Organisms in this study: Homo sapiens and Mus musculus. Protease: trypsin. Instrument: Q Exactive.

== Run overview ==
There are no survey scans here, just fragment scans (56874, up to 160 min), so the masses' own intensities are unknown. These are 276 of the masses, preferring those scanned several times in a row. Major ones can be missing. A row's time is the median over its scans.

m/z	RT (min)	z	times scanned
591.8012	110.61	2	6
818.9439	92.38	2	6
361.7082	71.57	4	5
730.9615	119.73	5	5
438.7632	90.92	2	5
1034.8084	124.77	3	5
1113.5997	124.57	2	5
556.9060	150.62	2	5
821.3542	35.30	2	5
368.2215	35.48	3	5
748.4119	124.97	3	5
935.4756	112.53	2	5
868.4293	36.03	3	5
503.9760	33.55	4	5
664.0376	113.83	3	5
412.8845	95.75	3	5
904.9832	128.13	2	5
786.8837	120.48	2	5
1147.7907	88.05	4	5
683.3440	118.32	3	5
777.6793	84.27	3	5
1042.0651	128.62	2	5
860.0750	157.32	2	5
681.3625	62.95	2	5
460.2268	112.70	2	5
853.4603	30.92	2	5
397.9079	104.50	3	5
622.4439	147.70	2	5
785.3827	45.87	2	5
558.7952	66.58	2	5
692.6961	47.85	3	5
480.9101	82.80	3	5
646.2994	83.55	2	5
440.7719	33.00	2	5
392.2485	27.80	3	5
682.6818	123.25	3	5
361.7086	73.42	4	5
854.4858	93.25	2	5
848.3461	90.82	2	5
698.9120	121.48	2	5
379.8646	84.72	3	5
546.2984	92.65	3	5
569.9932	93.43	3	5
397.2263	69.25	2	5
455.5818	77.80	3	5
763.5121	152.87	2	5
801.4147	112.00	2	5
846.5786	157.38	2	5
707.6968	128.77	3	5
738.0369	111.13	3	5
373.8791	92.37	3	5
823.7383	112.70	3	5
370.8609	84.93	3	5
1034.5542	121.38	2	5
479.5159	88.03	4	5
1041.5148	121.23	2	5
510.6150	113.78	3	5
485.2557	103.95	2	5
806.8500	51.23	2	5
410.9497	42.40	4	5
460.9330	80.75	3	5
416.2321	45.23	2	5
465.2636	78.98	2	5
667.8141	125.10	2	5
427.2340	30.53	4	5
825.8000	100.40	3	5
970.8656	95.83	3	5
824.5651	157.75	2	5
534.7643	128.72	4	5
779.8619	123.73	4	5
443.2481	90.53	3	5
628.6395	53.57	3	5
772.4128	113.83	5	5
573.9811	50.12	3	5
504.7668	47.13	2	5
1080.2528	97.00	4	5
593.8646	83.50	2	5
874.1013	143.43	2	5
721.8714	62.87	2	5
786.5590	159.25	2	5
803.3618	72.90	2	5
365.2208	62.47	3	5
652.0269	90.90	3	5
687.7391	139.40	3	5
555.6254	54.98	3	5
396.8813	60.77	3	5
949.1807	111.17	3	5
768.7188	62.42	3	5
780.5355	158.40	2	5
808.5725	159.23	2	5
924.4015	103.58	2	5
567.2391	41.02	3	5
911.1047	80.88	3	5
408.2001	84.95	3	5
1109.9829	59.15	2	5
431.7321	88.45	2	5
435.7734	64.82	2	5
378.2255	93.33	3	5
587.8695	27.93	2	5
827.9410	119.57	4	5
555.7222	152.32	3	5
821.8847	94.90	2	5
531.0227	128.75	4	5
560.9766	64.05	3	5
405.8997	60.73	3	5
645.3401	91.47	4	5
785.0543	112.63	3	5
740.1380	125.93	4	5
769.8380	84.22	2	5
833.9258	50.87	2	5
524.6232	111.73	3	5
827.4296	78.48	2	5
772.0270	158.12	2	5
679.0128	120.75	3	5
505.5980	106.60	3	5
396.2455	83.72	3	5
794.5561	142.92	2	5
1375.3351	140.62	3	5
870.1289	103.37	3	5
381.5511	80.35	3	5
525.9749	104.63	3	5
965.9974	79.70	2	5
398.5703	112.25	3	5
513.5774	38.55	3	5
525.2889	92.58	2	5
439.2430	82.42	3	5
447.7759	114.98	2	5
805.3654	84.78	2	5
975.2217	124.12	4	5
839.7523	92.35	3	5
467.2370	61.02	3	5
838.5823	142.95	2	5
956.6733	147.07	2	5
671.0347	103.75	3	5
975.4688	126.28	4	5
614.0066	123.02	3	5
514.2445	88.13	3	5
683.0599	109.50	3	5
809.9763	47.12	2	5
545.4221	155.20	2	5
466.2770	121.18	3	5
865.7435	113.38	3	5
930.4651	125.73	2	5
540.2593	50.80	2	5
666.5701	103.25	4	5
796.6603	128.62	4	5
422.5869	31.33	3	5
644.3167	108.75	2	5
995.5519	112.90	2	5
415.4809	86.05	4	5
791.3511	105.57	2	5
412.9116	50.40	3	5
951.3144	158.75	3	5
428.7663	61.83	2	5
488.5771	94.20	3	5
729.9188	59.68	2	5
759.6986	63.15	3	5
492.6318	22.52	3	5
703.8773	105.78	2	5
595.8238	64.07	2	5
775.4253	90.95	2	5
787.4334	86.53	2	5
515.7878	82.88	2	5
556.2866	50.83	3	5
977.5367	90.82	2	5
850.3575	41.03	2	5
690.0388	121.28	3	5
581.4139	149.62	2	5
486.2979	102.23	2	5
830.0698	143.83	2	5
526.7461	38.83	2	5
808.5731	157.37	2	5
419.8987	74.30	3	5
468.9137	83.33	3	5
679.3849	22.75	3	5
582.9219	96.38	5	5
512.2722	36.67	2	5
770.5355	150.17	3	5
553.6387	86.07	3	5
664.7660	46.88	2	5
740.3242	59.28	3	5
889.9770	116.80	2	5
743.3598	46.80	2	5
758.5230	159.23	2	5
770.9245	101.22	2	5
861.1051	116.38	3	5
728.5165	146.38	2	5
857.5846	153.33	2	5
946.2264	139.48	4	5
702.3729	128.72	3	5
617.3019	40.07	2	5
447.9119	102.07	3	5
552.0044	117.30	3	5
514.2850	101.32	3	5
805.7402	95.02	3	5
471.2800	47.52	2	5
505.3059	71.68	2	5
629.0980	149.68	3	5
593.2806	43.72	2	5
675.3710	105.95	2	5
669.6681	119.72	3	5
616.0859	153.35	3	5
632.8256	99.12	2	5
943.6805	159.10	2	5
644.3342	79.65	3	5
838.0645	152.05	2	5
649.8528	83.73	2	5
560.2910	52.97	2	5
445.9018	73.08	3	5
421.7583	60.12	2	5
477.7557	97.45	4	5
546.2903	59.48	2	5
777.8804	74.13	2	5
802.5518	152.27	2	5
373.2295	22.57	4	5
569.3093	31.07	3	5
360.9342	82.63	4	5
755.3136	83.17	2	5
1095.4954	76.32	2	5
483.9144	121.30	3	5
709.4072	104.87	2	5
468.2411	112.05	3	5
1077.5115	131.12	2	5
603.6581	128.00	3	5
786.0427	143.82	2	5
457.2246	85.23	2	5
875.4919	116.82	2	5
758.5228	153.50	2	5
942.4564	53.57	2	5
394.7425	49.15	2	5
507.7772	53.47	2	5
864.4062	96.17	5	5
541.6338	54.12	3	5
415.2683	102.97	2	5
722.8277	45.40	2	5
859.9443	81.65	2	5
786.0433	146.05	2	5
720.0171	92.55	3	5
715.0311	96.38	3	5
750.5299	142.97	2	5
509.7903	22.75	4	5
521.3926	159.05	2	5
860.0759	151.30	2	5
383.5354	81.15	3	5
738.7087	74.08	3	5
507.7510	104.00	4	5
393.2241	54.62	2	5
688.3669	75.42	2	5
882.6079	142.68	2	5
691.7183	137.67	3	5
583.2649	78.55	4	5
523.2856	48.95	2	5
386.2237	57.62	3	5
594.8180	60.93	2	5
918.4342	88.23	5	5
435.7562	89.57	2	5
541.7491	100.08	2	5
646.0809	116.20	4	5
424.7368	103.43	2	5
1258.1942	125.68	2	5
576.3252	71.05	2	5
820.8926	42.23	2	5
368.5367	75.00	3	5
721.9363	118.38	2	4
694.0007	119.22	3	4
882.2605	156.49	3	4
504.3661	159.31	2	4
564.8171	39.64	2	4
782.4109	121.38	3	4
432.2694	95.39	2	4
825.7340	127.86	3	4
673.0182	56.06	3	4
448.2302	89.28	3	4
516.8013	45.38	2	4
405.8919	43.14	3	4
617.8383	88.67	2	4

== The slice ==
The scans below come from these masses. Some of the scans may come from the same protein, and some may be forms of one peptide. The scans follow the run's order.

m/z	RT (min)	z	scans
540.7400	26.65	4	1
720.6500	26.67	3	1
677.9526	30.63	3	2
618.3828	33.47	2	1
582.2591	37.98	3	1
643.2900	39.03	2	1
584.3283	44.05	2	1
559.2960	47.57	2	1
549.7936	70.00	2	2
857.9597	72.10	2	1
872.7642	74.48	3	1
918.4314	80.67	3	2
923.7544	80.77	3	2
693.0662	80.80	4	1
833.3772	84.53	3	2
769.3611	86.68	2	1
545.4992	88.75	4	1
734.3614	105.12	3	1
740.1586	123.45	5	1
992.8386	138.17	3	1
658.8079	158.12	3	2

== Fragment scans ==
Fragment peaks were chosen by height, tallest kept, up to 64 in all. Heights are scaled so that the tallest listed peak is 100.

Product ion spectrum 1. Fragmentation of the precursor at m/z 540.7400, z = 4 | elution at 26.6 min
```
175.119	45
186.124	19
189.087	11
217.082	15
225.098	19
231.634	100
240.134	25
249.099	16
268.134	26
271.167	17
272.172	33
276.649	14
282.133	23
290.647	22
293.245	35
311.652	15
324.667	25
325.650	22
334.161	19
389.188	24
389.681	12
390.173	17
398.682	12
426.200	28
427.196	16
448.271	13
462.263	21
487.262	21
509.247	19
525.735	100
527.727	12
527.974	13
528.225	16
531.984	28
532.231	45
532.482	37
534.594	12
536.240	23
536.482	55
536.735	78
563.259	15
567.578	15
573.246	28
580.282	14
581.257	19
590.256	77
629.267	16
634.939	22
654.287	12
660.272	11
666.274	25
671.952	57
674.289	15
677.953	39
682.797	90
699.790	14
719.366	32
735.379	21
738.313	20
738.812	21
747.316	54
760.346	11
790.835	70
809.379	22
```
Assignment: KEANHSEGQEGSEEADMRR - confident, 99%
Protein: Serine/threonine-protein kinase Nek1 (NEK1, Q96PY6)
Matched peaks: 175.119: y1, 189.087: int SE-CO, 217.082: int SE, 225.098: int HS, 231.634: y3²⁺, 240.134: b2-H2O, 282.133: b5-NH3²⁺, 290.647: b5²⁺, 324.667: y5²⁺, 325.650: b6-NH3²⁺, 334.161: b6²⁺, 389.188: y6²⁺, 389.681: b7-H2O²⁺, 390.173: b7-NH3²⁺, 398.682: b7²⁺, 426.200: b4-NH3, 427.196: b8²⁺, 462.263: y3, 525.735: y9²⁺, 536.240: p-H2O⁴⁺, 536.482: p-NH3⁴⁺, 536.735: p-NH3⁴⁺ iso1, 563.259: b5-NH3, 573.246: y15³⁺, 580.282: b5, 581.257: y10-H2O²⁺, 590.256: y10²⁺, 634.939: y17³⁺, 654.287: y11²⁺, 674.289: y12-NH3²⁺, 677.953: y18³⁺, 682.797: y12²⁺, 738.313: y13-H2O²⁺, 738.812: y13-NH3²⁺, 747.316: y13²⁺, 760.346: y6-NH3, 790.835: y14²⁺

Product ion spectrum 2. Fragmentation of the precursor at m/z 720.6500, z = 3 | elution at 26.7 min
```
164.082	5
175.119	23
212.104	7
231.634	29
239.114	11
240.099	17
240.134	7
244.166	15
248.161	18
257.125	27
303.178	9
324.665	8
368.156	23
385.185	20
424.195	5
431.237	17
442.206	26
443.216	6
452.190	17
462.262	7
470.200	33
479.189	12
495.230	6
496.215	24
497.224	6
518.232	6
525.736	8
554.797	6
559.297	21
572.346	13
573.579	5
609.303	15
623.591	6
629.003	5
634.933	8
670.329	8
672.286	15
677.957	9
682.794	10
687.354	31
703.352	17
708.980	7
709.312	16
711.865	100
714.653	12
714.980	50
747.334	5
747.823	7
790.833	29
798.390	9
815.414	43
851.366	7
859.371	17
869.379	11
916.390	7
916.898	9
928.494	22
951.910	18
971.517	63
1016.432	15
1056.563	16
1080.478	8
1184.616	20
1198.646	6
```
Same neutral mass as scan 1, in a different charge state and at about the same time. Recurring here: scan 1's y1, y3, y3²⁺, y5²⁺, y9²⁺, y12²⁺, y14²⁺ and y18³⁺.
Assignment: KEANHSEGQEGSEEADMRR - confident, 99%
Protein: Serine/threonine-protein kinase Nek1 (NEK1, Q96PY6)
Matched peaks: 175.119: y1, 231.634: y3²⁺, 240.134: b2-H2O, 324.665: y5²⁺, 443.216: b4, 452.190: int EANH, 462.262: y3, 497.224: y8²⁺, 525.736: y9²⁺, 677.957: y18³⁺, 682.794: y12²⁺, 714.653: p-H2O³⁺, 714.980: p-NH3³⁺, 790.833: y14²⁺, 859.371: y15²⁺, 916.390: y16²⁺, 916.898: y16²⁺ iso1, 951.910: y17²⁺, 1016.432: y18²⁺, 1080.478: p²⁺
Likely also present: QQQQLQQQQQR (2+, m/z 720.87): 257.125: b2, 303.178: y2, 385.185: b3, 431.237: y3, 559.297: y4, 687.354: y5, 815.414: y6, 928.494: y7, 1056.563: y8, 1184.616: y9

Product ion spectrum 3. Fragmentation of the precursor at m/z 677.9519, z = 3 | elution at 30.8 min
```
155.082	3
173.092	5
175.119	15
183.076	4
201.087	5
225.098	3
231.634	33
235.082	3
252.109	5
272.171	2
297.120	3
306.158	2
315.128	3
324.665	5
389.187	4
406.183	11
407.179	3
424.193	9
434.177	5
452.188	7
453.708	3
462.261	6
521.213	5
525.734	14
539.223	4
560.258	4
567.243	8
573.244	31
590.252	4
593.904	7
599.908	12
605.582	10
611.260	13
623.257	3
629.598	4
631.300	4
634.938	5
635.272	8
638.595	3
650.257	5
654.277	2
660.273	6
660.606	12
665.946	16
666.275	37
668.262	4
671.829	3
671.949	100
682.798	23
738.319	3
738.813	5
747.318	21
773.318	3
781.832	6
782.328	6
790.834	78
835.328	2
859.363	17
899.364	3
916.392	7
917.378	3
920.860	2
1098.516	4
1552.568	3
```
Relative to scan 2, this peptide measures about 128.09 Da lighter. The peaks in common include scan 2's y3, y3²⁺, y5²⁺, y9²⁺, y12²⁺, y14²⁺, y15²⁺ and y16²⁺. Moved by the same mass: scan 2's b4 to 315.128 (b3 here).
Assignment: EANHSEGQEGSEEADMRR - confident, 99%
Protein: Serine/threonine-protein kinase Nek1 (NEK1, Q96PY6)
Matched peaks: 173.092: a2, 175.119: y1, 183.076: b2-H2O, 201.087: b2, 225.098: int HS, 231.634: y3²⁺, 252.109: int NH, 297.120: b3-H2O, 315.128: b3, 324.665: y5²⁺, 389.187: y6²⁺, 424.193: a4, 434.177: b4-H2O, 452.188: b4, 453.708: y7²⁺, 462.261: y3, 521.213: b5-H2O, 525.734: y9²⁺, 539.223: b5, 560.258: y4-NH3, 573.244: y15³⁺, 590.252: y10²⁺, 611.260: y16³⁺, 631.300: y5-NH3, 634.938: y17³⁺, 635.272: y17³⁺ iso1, 650.257: b6-H2O, 668.262: b6, 671.949: p-H2O³⁺, 682.798: y12²⁺, 738.319: y13-H2O²⁺, 747.318: y13²⁺, 781.832: y14-H2O²⁺, 782.328: y14-NH3²⁺, 790.834: y14²⁺, 835.328: b8-H2O, 859.363: y15²⁺, 916.392: y16²⁺, 920.860: b17-NH3²⁺, 1552.568: b15-H2O

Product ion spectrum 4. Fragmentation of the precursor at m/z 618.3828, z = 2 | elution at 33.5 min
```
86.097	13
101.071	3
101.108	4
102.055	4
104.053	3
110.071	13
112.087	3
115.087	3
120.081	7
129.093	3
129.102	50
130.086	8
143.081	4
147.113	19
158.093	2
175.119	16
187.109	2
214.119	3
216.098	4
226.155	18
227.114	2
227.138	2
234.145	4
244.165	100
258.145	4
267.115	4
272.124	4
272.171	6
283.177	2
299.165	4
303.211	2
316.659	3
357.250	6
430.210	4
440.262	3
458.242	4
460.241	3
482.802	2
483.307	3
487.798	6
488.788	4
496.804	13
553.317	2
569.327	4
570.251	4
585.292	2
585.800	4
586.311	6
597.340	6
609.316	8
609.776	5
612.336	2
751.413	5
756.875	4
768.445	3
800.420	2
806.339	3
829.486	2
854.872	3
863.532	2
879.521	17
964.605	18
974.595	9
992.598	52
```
Assignment: AAALRNPGKIPK - confident, 99%
Protein: N-terminal kinase-like protein (SCYL1, Q96KG9)
Matched peaks: 86.097: imm(L/I), 101.108: imm(K), 112.087: imm(R-NH3), 115.087: a2, 129.102: y1-H2O, 130.086: y1-NH3, 143.081: b2, 147.113: y1, 214.119: b3, 226.155: y2-H2O, 227.138: y2-NH3, 244.165: y2, 283.177: int PGK, 357.250: y3, 440.262: b9²⁺, 483.307: b5, 487.798: b10-H2O²⁺, 496.804: b10²⁺, 597.340: b6, 751.413: b8, 879.521: b9, 964.605: a10, 974.595: b10-H2O, 992.598: b10

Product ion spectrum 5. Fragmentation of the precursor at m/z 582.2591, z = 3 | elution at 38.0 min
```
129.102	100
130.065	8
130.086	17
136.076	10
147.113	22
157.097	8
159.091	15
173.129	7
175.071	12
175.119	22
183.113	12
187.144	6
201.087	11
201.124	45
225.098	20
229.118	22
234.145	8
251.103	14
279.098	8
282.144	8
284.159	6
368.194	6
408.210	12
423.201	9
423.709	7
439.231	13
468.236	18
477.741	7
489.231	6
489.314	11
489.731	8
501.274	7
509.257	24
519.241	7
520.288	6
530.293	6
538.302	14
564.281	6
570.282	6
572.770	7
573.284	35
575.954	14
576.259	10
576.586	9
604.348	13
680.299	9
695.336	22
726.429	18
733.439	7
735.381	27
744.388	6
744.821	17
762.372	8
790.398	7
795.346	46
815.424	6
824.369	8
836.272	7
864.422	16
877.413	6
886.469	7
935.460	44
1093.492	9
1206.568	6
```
Assignment: DSEKKSDMEWTSSSK - fairly confident, 90%
Protein: Helicase-like transcription factor (HLTF, Q14527)
Matched peaks: 129.102: y1-H2O, 130.086: y1-NH3, 147.113: y1, 159.091: imm(W), 175.071: a2, 234.145: y2, 408.210: y4, 509.257: y5, 576.259: p-H2O³⁺, 576.586: p-NH3³⁺, 695.336: y6

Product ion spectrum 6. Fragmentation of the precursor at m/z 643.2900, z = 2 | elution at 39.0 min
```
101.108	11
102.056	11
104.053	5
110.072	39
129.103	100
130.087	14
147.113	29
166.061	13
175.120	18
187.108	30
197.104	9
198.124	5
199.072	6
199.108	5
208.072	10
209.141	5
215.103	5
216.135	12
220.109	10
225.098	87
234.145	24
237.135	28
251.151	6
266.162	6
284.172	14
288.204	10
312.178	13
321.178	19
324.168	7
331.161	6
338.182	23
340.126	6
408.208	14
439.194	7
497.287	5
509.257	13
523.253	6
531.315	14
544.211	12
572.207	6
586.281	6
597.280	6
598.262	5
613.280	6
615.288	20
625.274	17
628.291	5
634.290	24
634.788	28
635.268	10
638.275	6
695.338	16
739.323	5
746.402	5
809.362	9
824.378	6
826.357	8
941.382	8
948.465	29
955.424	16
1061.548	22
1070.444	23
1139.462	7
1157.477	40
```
Against scan 5, this peptide measures about 459.19 Da lighter. Shared peaks include that scan's y1, y2, y4, y5 and y6.
Assignment: KSDMEWTSSSK - confident, 99%
Protein: Helicase-like transcription factor (HLTF, Q14527)
Matched peaks: 101.108: a1, 102.056: imm(E), 104.053: imm(M), 129.103: y1-H2O, 130.087: y1-NH3, 147.113: y1, 198.124: b2-H2O, 199.108: b2-NH3, 216.135: b2, 234.145: y2, 321.178: y3, 331.161: b3, 408.208: y4, 509.257: y5, 634.290: p-H2O²⁺, 634.788: p-H2O²⁺ iso1, 695.338: y6, 824.378: y7, 955.424: y8, 1070.444: y9, 1139.462: b10, 1157.477: y10
Likely also present: ESEDSTDFNDK (2+, m/z 643.76): 523.253: y4, 638.275: y5, 739.323: y6, 826.357: y7, 941.382: y8

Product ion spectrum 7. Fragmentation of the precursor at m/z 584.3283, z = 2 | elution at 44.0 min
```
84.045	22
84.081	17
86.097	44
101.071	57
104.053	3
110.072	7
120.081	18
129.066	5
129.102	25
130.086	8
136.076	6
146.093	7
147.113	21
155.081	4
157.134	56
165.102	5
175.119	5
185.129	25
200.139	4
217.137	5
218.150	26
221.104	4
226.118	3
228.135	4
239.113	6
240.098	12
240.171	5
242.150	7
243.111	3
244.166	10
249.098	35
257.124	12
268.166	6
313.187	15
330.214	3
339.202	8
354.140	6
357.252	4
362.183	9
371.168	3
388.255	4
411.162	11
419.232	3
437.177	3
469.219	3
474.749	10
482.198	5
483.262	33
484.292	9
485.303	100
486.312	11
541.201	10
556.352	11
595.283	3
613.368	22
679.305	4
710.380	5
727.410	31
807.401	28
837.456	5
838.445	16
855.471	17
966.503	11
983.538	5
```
Assignment: ALQQNGAPGIAK - confident, 99%
Protein: Very long chain fatty acid elongase 1 (ELOVL1, Q9BW60)
Matched peaks: 84.045: imm(Q-NH3), 84.081: imm(K-NH3), 86.097: imm(L/I), 101.071: imm(Q), 129.066: int GA, 129.102: y1-H2O, 130.086: y1-NH3, 147.113: y1, 155.081: int PG, 157.134: a2, 185.129: b2, 200.139: y2-H2O, 218.150: y2, 226.118: int GAP, 242.150: int LQ, 243.111: int QN, 257.124: int QQ, 268.166: int PGI, 313.187: b3, 339.202: int APGI, 371.168: int QQN, 388.255: y4, 595.283: b6-NH3, 613.368: y7, 710.380: y8-NH3, 727.410: y8, 838.445: y9-NH3, 855.471: y9, 966.503: y10-NH3

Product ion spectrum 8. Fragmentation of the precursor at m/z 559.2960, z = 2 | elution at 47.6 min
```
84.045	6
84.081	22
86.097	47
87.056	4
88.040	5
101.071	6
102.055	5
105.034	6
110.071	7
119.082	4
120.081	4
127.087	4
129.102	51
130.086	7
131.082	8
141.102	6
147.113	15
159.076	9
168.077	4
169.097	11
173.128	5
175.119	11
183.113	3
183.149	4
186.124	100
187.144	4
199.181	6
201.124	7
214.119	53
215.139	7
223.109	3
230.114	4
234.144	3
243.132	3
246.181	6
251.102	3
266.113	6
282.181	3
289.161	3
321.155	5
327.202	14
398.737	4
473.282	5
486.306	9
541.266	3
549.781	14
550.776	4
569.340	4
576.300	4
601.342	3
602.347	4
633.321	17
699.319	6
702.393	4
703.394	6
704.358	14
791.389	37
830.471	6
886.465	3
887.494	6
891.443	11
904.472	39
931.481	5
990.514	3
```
Assignment: NVLSAGGSGEVK - confident, 99%
Protein: Serine/threonine-protein kinase Nek1 (NEK1, Q96PY6)
Matched peaks: 84.045: imm(E-H2O), 84.081: imm(K-NH3), 86.097: imm(L/I), 87.056: a1, 102.055: imm(E), 129.102: y1-H2O, 130.086: y1-NH3, 131.082: int SA-CO, 147.113: y1, 159.076: int SA, 173.128: int LS-CO, 183.113: int LS-H2O, 186.124: a2, 201.124: int LS, 214.119: b2, 246.181: y2, 327.202: b3, 576.300: y6, 633.321: y7, 704.358: y8, 791.389: y9, 886.465: y10-H2O, 904.472: y10

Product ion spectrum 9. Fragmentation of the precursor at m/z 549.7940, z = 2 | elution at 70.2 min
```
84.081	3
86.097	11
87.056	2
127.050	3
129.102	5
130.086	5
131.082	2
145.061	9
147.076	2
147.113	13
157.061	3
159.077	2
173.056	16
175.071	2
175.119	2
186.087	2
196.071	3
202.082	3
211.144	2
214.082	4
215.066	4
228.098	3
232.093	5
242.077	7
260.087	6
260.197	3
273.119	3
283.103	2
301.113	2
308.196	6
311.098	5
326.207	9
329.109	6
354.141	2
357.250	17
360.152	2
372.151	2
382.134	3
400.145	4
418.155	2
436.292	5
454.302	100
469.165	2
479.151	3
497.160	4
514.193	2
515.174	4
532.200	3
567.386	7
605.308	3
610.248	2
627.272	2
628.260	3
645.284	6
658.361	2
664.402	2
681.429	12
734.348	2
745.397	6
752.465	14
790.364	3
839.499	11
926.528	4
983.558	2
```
Assignment: no reliable match

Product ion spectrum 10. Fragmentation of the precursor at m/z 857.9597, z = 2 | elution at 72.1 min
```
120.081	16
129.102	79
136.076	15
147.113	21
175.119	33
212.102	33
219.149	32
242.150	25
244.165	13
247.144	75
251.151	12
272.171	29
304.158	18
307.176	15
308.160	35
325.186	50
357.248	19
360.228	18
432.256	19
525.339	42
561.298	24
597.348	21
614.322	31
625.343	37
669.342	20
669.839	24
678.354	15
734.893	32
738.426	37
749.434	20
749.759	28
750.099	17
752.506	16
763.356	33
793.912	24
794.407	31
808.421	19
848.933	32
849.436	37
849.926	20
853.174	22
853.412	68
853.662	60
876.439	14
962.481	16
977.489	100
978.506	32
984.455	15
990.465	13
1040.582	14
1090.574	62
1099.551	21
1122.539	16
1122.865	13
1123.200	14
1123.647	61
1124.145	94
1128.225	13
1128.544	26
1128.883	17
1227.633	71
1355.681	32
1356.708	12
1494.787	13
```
Assignment: VFIQHITLSDEERK - confident, 99%
Protein: Helicase-like transcription factor (HLTF, Q14527)
Matched peaks: 120.081: imm(F), 129.102: y1-H2O, 147.113: y1, 219.149: a2, 247.144: b2, 360.228: b3, 432.256: y3, 561.298: y4, 597.348: a5, 614.322: y10²⁺, 625.343: b5, 669.342: y11-H2O²⁺, 669.839: y11-NH3²⁺, 678.354: y11²⁺, 734.893: y12²⁺, 738.426: b6, 763.356: y6, 808.421: y13²⁺, 849.436: p-NH3²⁺, 876.439: y7, 977.489: y8, 1090.574: y9, 1227.633: y10, 1355.681: y11

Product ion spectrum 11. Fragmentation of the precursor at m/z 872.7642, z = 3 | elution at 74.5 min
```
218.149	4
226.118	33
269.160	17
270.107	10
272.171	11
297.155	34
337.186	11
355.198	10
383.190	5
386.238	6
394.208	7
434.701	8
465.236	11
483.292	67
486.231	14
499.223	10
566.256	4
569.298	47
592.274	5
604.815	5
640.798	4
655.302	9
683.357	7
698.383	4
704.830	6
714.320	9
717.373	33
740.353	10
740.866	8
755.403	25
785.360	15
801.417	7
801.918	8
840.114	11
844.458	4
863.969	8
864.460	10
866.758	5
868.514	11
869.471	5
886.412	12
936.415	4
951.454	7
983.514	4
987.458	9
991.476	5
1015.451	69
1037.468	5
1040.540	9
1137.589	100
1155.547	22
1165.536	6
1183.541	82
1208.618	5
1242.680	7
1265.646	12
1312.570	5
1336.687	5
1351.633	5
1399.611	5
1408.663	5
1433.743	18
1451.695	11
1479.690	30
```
Assignment: RAEEPMATEPAPAGAPGDLGSQPPAAK - confident, 99%
Protein: Clustered mitochondria protein homolog (CLUH, O75153)
Matched peaks: 218.149: y2, 226.118: int QP, 270.107: int PGD, 297.155: int APAG, 337.186: int PAPA, 383.190: int PGDL, 386.238: y4, 394.208: int QPPA, 434.701: b8-H2O²⁺, 483.292: y5, 486.231: b4, 499.223: b9-H2O²⁺, 566.256: b5-NH3, 569.298: y12²⁺, 592.274: b11²⁺, 604.815: y13²⁺, 640.798: b12²⁺, 698.383: y7, 704.830: b14²⁺, 714.320: b6, 717.373: y16²⁺, 740.353: b15²⁺, 755.403: y8, 785.360: b7, 801.417: y18²⁺, 801.918: y18²⁺ iso1, 866.758: p-H2O³⁺, 886.412: b8, 983.514: y10, 987.458: a9, 1015.451: b9, 1040.540: y11, 1137.589: y12, 1155.547: b24-H2O²⁺, 1165.536: b11-H2O, 1183.541: b11, 1208.618: y13, 1265.646: y14, 1336.687: y15, 1351.633: b13, 1408.663: b14, 1433.743: y16, 1451.695: a15, 1479.690: b15

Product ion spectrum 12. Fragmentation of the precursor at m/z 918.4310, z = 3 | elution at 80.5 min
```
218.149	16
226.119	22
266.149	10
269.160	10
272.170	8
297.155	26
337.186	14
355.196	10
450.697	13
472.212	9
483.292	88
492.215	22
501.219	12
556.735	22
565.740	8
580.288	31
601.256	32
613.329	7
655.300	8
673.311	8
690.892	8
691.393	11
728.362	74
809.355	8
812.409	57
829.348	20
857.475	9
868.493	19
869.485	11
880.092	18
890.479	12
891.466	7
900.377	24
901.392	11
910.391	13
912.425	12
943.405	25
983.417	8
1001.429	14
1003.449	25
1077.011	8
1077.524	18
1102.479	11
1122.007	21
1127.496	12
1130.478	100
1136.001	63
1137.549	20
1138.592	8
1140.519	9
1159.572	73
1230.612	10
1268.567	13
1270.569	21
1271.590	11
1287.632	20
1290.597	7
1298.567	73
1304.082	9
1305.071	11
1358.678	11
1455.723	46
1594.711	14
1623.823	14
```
Assignment: DRAEEPMATEPAPAGAPGDLGSQPPAAK with a sodium ion in place of a proton (+21.982 Da) (unlocalised) - fairly confident, 90%
Protein: Clustered mitochondria protein homolog (CLUH, O75153)
Matched peaks: 218.149: y2, 226.119: int QP, 266.149: int PAP, 297.155: int APAG, 337.186: int PAPA, 450.697: b8²⁺, 472.212: b4, 483.292: y5, 492.215: b9-H2O²⁺, 501.219: b9²⁺, 556.735: b10-H2O²⁺, 565.740: b10²⁺, 580.288: y12²⁺, 601.256: b5, 728.362: y16²⁺, 812.409: y18²⁺, 829.348: b7, 868.493: y9, 880.092: y27³⁺, 900.377: b8, 912.425: p-H2O³⁺, 943.405: b19²⁺, 983.417: b9-H2O, 1001.429: b9, 1077.011: y23²⁺, 1102.479: a10, 1127.496: b23-NH3²⁺, 1130.478: b10, 1136.001: b23²⁺, 1159.572: y12, 1230.612: y13, 1268.567: b26²⁺, 1270.569: a12, 1287.632: y14, 1298.567: b12, 1304.082: b27²⁺, 1358.678: y15, 1455.723: y16, 1594.711: b16, 1623.823: y18

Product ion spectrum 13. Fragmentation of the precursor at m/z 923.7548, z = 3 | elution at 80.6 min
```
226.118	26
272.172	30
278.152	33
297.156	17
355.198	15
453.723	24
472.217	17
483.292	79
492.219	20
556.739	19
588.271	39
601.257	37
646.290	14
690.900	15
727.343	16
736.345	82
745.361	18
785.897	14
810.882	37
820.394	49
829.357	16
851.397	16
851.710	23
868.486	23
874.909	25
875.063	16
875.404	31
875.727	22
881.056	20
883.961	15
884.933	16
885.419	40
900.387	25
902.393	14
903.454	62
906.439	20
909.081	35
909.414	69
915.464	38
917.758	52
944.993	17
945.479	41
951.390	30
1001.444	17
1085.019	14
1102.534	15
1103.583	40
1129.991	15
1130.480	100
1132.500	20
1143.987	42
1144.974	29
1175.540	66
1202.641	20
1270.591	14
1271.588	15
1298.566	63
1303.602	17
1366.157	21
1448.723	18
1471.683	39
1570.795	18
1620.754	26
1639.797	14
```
Assignment: DRAEEPMATEPAPAGAPGDLGSQPPAAK + a potassium ion in place of a proton (+37.956 Da) (site open) - tentative, 40%; else none of these - tentative, 60%
Protein: Clustered mitochondria protein homolog (CLUH, O75153), if the peptide is right
Matched peaks: 226.118: int QP, 297.156: int APAG, 472.217: b4, 483.292: y5, 492.219: b9-H2O²⁺, 556.739: b10-H2O²⁺, 588.271: y12²⁺, 601.257: b5, 727.343: y16-H2O²⁺, 736.345: y16²⁺, 820.394: y18²⁺, 829.357: b7, 868.486: y9, 874.909: b18²⁺, 875.404: b18²⁺ iso1, 884.933: y19²⁺, 885.419: y27³⁺, 900.387: b8, 917.758: p-H2O³⁺, 951.390: b19²⁺, 1001.444: b9, 1085.019: y23²⁺, 1130.480: b10, 1143.987: b23²⁺, 1175.540: y12, 1298.566: b12, 1303.602: y14, 1471.683: y16, 1639.797: y18

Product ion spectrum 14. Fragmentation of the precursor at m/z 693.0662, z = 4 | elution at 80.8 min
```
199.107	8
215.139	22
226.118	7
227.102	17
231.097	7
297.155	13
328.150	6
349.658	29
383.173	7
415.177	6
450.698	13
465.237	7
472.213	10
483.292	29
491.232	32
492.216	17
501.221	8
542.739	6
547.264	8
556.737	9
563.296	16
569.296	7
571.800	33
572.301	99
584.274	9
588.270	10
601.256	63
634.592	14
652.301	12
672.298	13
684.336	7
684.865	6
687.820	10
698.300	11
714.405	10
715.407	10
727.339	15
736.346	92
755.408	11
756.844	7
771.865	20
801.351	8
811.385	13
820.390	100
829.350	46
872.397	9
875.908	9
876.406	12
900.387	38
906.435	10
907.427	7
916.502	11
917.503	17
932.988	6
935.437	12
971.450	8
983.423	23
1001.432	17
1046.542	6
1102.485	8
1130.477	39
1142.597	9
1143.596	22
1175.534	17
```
Relative to scan 12, the neutral mass is about 15.96 Da heavier. Shared peaks include that scan's b5, b7, b8, b8²⁺, b9, b9²⁺, b10 and y5. Shifted by that mass, divided by the ion's charge: that scan's y12 to 1175.534, y12²⁺ to 588.270, y16²⁺ to 736.346, y18²⁺ to 820.390.
Assignment: DRAEEPMATEPAPAGAPGDLGSQPPAAK + a calcium ion in place of two protons (+37.947 Da) (site open) - fairly confident, 90%
Protein: Clustered mitochondria protein homolog (CLUH, O75153)
Matched peaks: 199.107: int EP-CO, 226.118: int QP, 227.102: int EP, 231.097: int TE, 297.155: int APAG, 328.150: int TEP, 349.658: b6²⁺, 415.177: b7²⁺, 450.698: b8²⁺, 472.213: b4, 483.292: y5, 492.216: b9-H2O²⁺, 501.221: b9²⁺, 556.737: b10-H2O²⁺, 588.270: y12²⁺, 601.256: b5, 652.301: y14²⁺, 687.820: y15²⁺, 727.339: y16-H2O²⁺, 736.346: y16²⁺, 755.408: y8, 771.865: y17²⁺, 801.351: a7, 811.385: y18-H2O²⁺, 820.390: y18²⁺, 829.350: b7, 872.397: a8, 875.908: y19-H2O²⁺, 876.406: y19-NH3²⁺, 900.387: b8, 935.437: y20²⁺, 983.423: b9-H2O, 1001.432: b9, 1102.485: a10, 1130.477: b10, 1175.534: y12

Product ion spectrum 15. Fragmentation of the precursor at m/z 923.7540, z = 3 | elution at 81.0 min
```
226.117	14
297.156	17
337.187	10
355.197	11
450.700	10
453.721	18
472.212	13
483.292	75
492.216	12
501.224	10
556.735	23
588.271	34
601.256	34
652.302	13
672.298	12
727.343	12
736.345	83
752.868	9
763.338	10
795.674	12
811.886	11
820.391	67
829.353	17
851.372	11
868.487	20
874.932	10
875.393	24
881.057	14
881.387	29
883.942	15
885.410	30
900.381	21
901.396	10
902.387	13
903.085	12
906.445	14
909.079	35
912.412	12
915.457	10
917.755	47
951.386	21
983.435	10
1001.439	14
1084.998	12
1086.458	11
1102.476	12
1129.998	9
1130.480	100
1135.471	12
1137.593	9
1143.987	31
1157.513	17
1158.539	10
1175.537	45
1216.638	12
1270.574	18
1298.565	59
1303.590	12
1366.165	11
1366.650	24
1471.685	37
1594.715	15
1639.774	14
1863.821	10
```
Assignment: DRAEEPMATEPAPAGAPGDLGSQPPAAK plus a calcium ion in place of two protons (+37.947 Da), site not determined - tentative, 40%; else none of these - tentative, 60%
Protein: Clustered mitochondria protein homolog (CLUH, O75153), if the peptide is right
Matched peaks: 226.117: int QP, 297.156: int APAG, 337.187: int PAPA, 450.700: b8²⁺, 472.212: b4, 483.292: y5, 492.216: b9-H2O²⁺, 501.224: b9²⁺, 556.735: b10-H2O²⁺, 588.271: y12²⁺, 601.256: b5, 652.302: y14²⁺, 727.343: y16-H2O²⁺, 736.345: y16²⁺, 811.886: y18-NH3²⁺, 820.391: y18²⁺, 829.353: b7, 868.487: y9, 885.410: y27³⁺, 900.381: b8, 917.755: p-H2O³⁺, 951.386: b19²⁺, 983.435: b9-H2O, 1001.439: b9, 1084.998: y23²⁺, 1102.476: a10, 1130.480: b10, 1135.471: b23-NH3²⁺, 1143.987: b23²⁺, 1157.513: y12-H2O, 1175.537: y12, 1270.574: a12, 1298.565: b12, 1303.590: y14, 1471.685: y16, 1594.715: b16, 1639.774: y18

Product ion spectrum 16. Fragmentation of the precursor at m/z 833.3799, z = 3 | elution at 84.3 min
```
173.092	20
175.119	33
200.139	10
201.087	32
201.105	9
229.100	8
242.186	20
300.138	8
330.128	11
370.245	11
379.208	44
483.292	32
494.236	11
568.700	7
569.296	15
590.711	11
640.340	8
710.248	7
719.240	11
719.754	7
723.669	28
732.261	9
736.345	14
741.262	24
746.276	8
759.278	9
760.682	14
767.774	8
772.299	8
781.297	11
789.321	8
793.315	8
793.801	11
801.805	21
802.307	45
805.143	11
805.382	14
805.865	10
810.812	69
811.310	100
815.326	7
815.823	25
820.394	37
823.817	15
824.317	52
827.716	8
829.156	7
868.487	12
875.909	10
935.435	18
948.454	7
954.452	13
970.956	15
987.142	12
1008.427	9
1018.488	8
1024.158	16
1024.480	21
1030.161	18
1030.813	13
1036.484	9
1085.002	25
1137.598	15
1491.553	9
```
Assignment: unknown

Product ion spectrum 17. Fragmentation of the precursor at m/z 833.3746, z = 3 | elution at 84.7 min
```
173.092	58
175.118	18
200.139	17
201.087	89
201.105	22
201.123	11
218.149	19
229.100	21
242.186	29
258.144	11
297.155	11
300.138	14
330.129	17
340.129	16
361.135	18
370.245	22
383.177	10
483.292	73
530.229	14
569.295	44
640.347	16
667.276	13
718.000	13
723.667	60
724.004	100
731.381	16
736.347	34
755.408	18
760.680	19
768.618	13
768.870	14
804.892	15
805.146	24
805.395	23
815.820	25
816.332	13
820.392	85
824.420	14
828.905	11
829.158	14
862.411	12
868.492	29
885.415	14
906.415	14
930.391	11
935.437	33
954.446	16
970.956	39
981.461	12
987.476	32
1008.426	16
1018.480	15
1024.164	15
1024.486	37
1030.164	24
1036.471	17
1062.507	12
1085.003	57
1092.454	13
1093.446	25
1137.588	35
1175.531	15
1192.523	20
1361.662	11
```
Assignment: AEEPMATEPAPAGAPGDLGSQPPAAK, carrying a calcium ion in place of two protons (+37.947 Da) at an undetermined site - tentative, 40%; else none of these - tentative, 60%
Protein: Clustered mitochondria protein homolog (CLUH, O75153), if the peptide is right
Matched peaks: 173.092: a2, 200.139: y2-H2O, 201.087: b2, 201.123: y2-NH3, 218.149: y2, 258.144: int LGS, 297.155: int APAG, 300.138: int PMA, 330.129: b3, 483.292: y5, 530.229: int PMATE, 723.667: y23³⁺, 724.004: y23³⁺ iso1, 736.347: y16²⁺, 755.408: y8, 820.392: y18²⁺, 868.492: y9, 935.437: y20²⁺, 970.956: y21²⁺, 1036.471: y22²⁺, 1085.003: y23²⁺, 1175.531: y12

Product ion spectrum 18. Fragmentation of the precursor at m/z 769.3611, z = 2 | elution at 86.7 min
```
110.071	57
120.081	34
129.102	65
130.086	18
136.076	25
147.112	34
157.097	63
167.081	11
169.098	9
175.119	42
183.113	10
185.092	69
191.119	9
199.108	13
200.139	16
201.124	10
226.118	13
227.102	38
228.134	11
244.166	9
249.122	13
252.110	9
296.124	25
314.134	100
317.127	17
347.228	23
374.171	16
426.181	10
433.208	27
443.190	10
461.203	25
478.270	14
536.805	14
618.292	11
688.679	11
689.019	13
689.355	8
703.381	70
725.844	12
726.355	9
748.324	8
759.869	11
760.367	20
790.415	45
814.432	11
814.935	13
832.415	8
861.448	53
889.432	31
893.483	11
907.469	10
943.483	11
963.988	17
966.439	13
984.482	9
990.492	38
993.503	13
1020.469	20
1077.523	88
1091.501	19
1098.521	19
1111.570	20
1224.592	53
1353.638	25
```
Assignment: SPEFSEASPQMSLK - confident, 99%
Protein: Serine/threonine-protein kinase Nek1 (NEK1, Q96PY6)
Matched peaks: 120.081: imm(F), 129.102: y1-H2O, 130.086: y1-NH3, 147.112: y1, 157.097: a2, 167.081: b2-H2O, 183.113: int SL-H2O, 185.092: b2, 199.108: int PE-CO, 201.124: int SL, 226.118: int PQ, 227.102: int PE, 296.124: b3-H2O, 314.134: b3, 347.228: y3, 374.171: int PEF, 433.208: a4, 443.190: b4-H2O, 461.203: b4, 478.270: y4, 703.381: y6, 725.844: y13²⁺, 790.415: y7, 861.448: y8, 990.492: y9, 1077.523: y10, 1224.592: y11, 1353.638: y12

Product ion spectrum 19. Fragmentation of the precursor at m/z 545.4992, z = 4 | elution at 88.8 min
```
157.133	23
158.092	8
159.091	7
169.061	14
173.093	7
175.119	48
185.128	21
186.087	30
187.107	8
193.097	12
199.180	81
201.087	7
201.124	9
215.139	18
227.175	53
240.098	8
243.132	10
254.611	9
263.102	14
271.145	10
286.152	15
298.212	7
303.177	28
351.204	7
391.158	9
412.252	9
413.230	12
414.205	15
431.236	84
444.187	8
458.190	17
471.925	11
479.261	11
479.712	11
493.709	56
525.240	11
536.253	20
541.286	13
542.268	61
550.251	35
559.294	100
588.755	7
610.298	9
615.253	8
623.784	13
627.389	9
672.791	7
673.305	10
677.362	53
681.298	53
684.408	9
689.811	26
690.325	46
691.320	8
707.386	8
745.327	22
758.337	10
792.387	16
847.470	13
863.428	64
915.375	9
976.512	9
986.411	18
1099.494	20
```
Assignment: GQYEHYHAIFDQMQQQR - confident, 99%
Protein: Serine/threonine-protein kinase Nek1 (NEK1, Q96PY6)
Matched peaks: 157.133: int AI-CO, 158.092: a2, 169.061: b2-NH3, 175.119: y1, 185.128: int AI, 186.087: b2, 263.102: int FD, 286.152: y2-NH3, 303.177: y2, 391.158: int FDQ, 414.205: y3-NH3, 431.236: y3, 458.190: b7²⁺, 493.709: b8²⁺, 541.286: y4-H2O, 542.268: y4-NH3, 550.251: b9²⁺, 559.294: y4, 615.253: b5, 623.784: b10²⁺, 672.791: b11-NH3²⁺, 673.305: y5-NH3, 681.298: b11²⁺, 745.327: b12²⁺, 915.375: b7, 986.411: b8, 1099.494: b9

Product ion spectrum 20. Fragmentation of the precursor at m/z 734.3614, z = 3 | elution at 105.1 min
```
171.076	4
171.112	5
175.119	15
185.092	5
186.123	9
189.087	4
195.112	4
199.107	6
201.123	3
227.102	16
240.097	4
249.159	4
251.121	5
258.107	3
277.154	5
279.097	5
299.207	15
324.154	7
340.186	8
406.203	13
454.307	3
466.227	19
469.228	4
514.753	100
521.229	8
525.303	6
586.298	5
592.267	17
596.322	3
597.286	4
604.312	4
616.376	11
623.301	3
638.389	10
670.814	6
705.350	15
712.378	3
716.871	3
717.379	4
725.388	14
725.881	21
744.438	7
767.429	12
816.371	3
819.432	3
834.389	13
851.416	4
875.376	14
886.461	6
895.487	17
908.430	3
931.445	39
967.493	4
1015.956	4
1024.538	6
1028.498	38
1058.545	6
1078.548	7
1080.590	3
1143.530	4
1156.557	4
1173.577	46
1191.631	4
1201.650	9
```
Assignment: KGIPELEQYDPPELADSSGR - confident, 99%
Protein: N-terminal kinase-like protein (SCYL1, Q96KG9)
Matched peaks: 171.112: int GI, 175.119: y1, 186.123: b2, 195.112: int PP, 199.107: int PE-CO, 227.102: int PE, 240.097: int EQ-H2O, 258.107: int EQ, 279.097: int YD, 299.207: b3, 324.154: int PPE, 340.186: int IPE, 406.203: y4, 466.227: y9²⁺, 469.228: int PELE, 514.753: y10²⁺, 521.229: y5, 525.303: b5, 592.267: y6, 597.286: int PELEQ, 623.301: int PPELAD, 638.389: b6, 705.350: y7, 767.429: b7, 834.389: y8, 895.487: b8, 931.445: y9, 1028.498: y10, 1058.545: b9, 1143.530: y11, 1156.557: b10-NH3, 1173.577: b10

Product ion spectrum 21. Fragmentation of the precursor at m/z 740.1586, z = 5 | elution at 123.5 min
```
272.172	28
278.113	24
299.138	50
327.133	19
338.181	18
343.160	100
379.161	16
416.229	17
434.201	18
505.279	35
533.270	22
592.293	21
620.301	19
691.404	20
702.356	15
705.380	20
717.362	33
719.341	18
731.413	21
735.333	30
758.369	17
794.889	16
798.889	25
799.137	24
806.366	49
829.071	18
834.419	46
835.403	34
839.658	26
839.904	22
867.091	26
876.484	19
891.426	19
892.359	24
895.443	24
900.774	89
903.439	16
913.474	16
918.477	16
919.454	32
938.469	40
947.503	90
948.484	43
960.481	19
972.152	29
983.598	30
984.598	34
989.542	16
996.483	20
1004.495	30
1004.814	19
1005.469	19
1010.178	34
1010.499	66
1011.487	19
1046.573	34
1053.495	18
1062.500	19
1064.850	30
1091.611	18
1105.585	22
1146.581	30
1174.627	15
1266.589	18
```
Assignment: NDLYYNTITNFSEKDRPENVHGGILADDMGLGK - fairly confident, 90%
Protein: Helicase-like transcription factor (HLTF, Q14527)
Matched peaks: 343.160: b3, 379.161: int YNT, 505.279: y5, 620.301: y6, 735.333: y7, 806.366: y8, 829.071: y23³⁺, 867.091: y24³⁺, 900.774: y25³⁺, 919.454: y9, 938.469: y26³⁺, 972.152: y27³⁺, 1010.178: y28³⁺, 1146.581: y12

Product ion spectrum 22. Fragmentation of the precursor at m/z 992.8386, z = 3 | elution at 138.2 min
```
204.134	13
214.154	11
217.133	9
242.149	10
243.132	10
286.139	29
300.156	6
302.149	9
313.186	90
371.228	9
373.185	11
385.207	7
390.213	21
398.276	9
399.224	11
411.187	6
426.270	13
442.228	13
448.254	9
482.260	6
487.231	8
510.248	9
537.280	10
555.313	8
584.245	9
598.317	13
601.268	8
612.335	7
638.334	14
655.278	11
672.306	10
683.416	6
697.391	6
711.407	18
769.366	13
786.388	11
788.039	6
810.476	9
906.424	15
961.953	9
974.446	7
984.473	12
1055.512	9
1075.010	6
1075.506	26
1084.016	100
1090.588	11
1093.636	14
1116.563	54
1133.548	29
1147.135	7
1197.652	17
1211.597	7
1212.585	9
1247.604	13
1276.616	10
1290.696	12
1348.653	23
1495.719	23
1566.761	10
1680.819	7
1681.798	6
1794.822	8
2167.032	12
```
Assignment: LAQIEGVVPFGANNAFTMPLHMTFWGK - confident, 99%
Protein: Helicase-like transcription factor (HLTF, Q14527)
Matched peaks: 204.134: y2, 214.154: int QI-CO, 242.149: int QI, 243.132: int IE, 286.139: int EGV, 300.156: int IEG, 302.149: int PFG, 313.186: b3, 373.185: y3-NH3, 385.207: int EGVV, 390.213: y3, 398.276: a4, 399.224: int IEGV, 426.270: b4, 442.228: int AQIE, 487.231: int PFGAN, 537.280: y4, 555.313: b5, 601.268: int PFGANN, 612.335: b6, 638.334: y5, 711.407: b7, 769.366: y6, 810.476: b8, 906.424: y7, 961.953: y17²⁺, 1075.010: y19-H2O²⁺, 1075.506: y19-NH3²⁺, 1084.016: y19²⁺, 1116.563: y9, 1133.548: y20²⁺, 1211.597: y22²⁺, 1247.604: y10, 1348.653: y11, 1495.719: y12, 1566.761: y13, 2167.032: y19

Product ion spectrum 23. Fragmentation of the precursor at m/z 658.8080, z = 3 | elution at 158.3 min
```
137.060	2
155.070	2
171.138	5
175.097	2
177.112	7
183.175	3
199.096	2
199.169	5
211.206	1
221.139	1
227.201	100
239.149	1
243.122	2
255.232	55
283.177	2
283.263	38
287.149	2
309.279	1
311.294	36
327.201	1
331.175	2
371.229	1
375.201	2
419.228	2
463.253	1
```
Assignment: none found

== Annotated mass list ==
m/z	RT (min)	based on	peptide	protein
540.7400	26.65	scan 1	KEANHSEGQEGSEEADMRR	NEK1
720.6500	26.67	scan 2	KEANHSEGQEGSEEADMRR	NEK1
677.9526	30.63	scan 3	EANHSEGQEGSEEADMRR	NEK1
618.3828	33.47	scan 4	AAALRNPGKIPK	SCYL1
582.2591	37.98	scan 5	DSEKKSDMEWTSSSK	HLTF
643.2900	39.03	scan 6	KSDMEWTSSSK	HLTF
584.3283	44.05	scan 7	ALQQNGAPGIAK	ELOVL1
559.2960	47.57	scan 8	NVLSAGGSGEVK	NEK1
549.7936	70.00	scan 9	unknown	-
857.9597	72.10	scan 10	VFIQHITLSDEERK	HLTF
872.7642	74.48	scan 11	RAEEPMATEPAPAGAPGDLGSQPPAAK	CLUH
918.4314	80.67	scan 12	DRAEEPMATEPAPAGAPGDLGSQPPAAK, carrying a sodium ion in place of a proton (+21.982 Da) at an undetermined site	CLUH
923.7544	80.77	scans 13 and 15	DRAEEPMATEPAPAGAPGDLGSQPPAAK and a potassium ion in place of a proton (+37.956 Da), position not fixed by the fragments (only a guess)	CLUH, if the peptide is right
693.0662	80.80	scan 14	DRAEEPMATEPAPAGAPGDLGSQPPAAK, carrying a calcium ion in place of two protons (+37.947 Da) at an undetermined site	CLUH
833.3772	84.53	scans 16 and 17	AEEPMATEPAPAGAPGDLGSQPPAAK + a calcium ion in place of two protons (+37.947 Da) (site open) (only a guess)	CLUH, if the peptide is right
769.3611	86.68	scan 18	SPEFSEASPQMSLK	NEK1
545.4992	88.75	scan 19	GQYEHYHAIFDQMQQQR	NEK1
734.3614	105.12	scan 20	KGIPELEQYDPPELADSSGR	SCYL1
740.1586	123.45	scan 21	NDLYYNTITNFSEKDRPENVHGGILADDMGLGK	HLTF
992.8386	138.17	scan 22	LAQIEGVVPFGANNAFTMPLHMTFWGK	HLTF
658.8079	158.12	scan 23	unknown	-

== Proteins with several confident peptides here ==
- Scans 1, 2, 3, 8, 18 and 19: 5 peptides of Serine/threonine-protein kinase Nek1 (NEK1, Q96PY6). These scans cover residues 411-422, 441-457, 584-602 and 874-887 of its 1258 residues.
- Scans 4 and 20: 2 peptides of N-terminal kinase-like protein (SCYL1, Q96KG9). These scans cover residues 176-195 and 223-234 of its 808 residues.
- Scans 5, 6, 10, 21 and 22: 5 peptides of Helicase-like transcription factor (HLTF, Q14527). These scans cover residues 127-153, 268-300, 663-676 and 820-834 of its 1009 residues.
- Scans 11, 12 and 14: 2 peptides of Clustered mitochondria protein homolog (CLUH, O75153). These scans cover residues 1274-1301 of its 1309 residues. Scans 13, 15 and 17 may belong here too.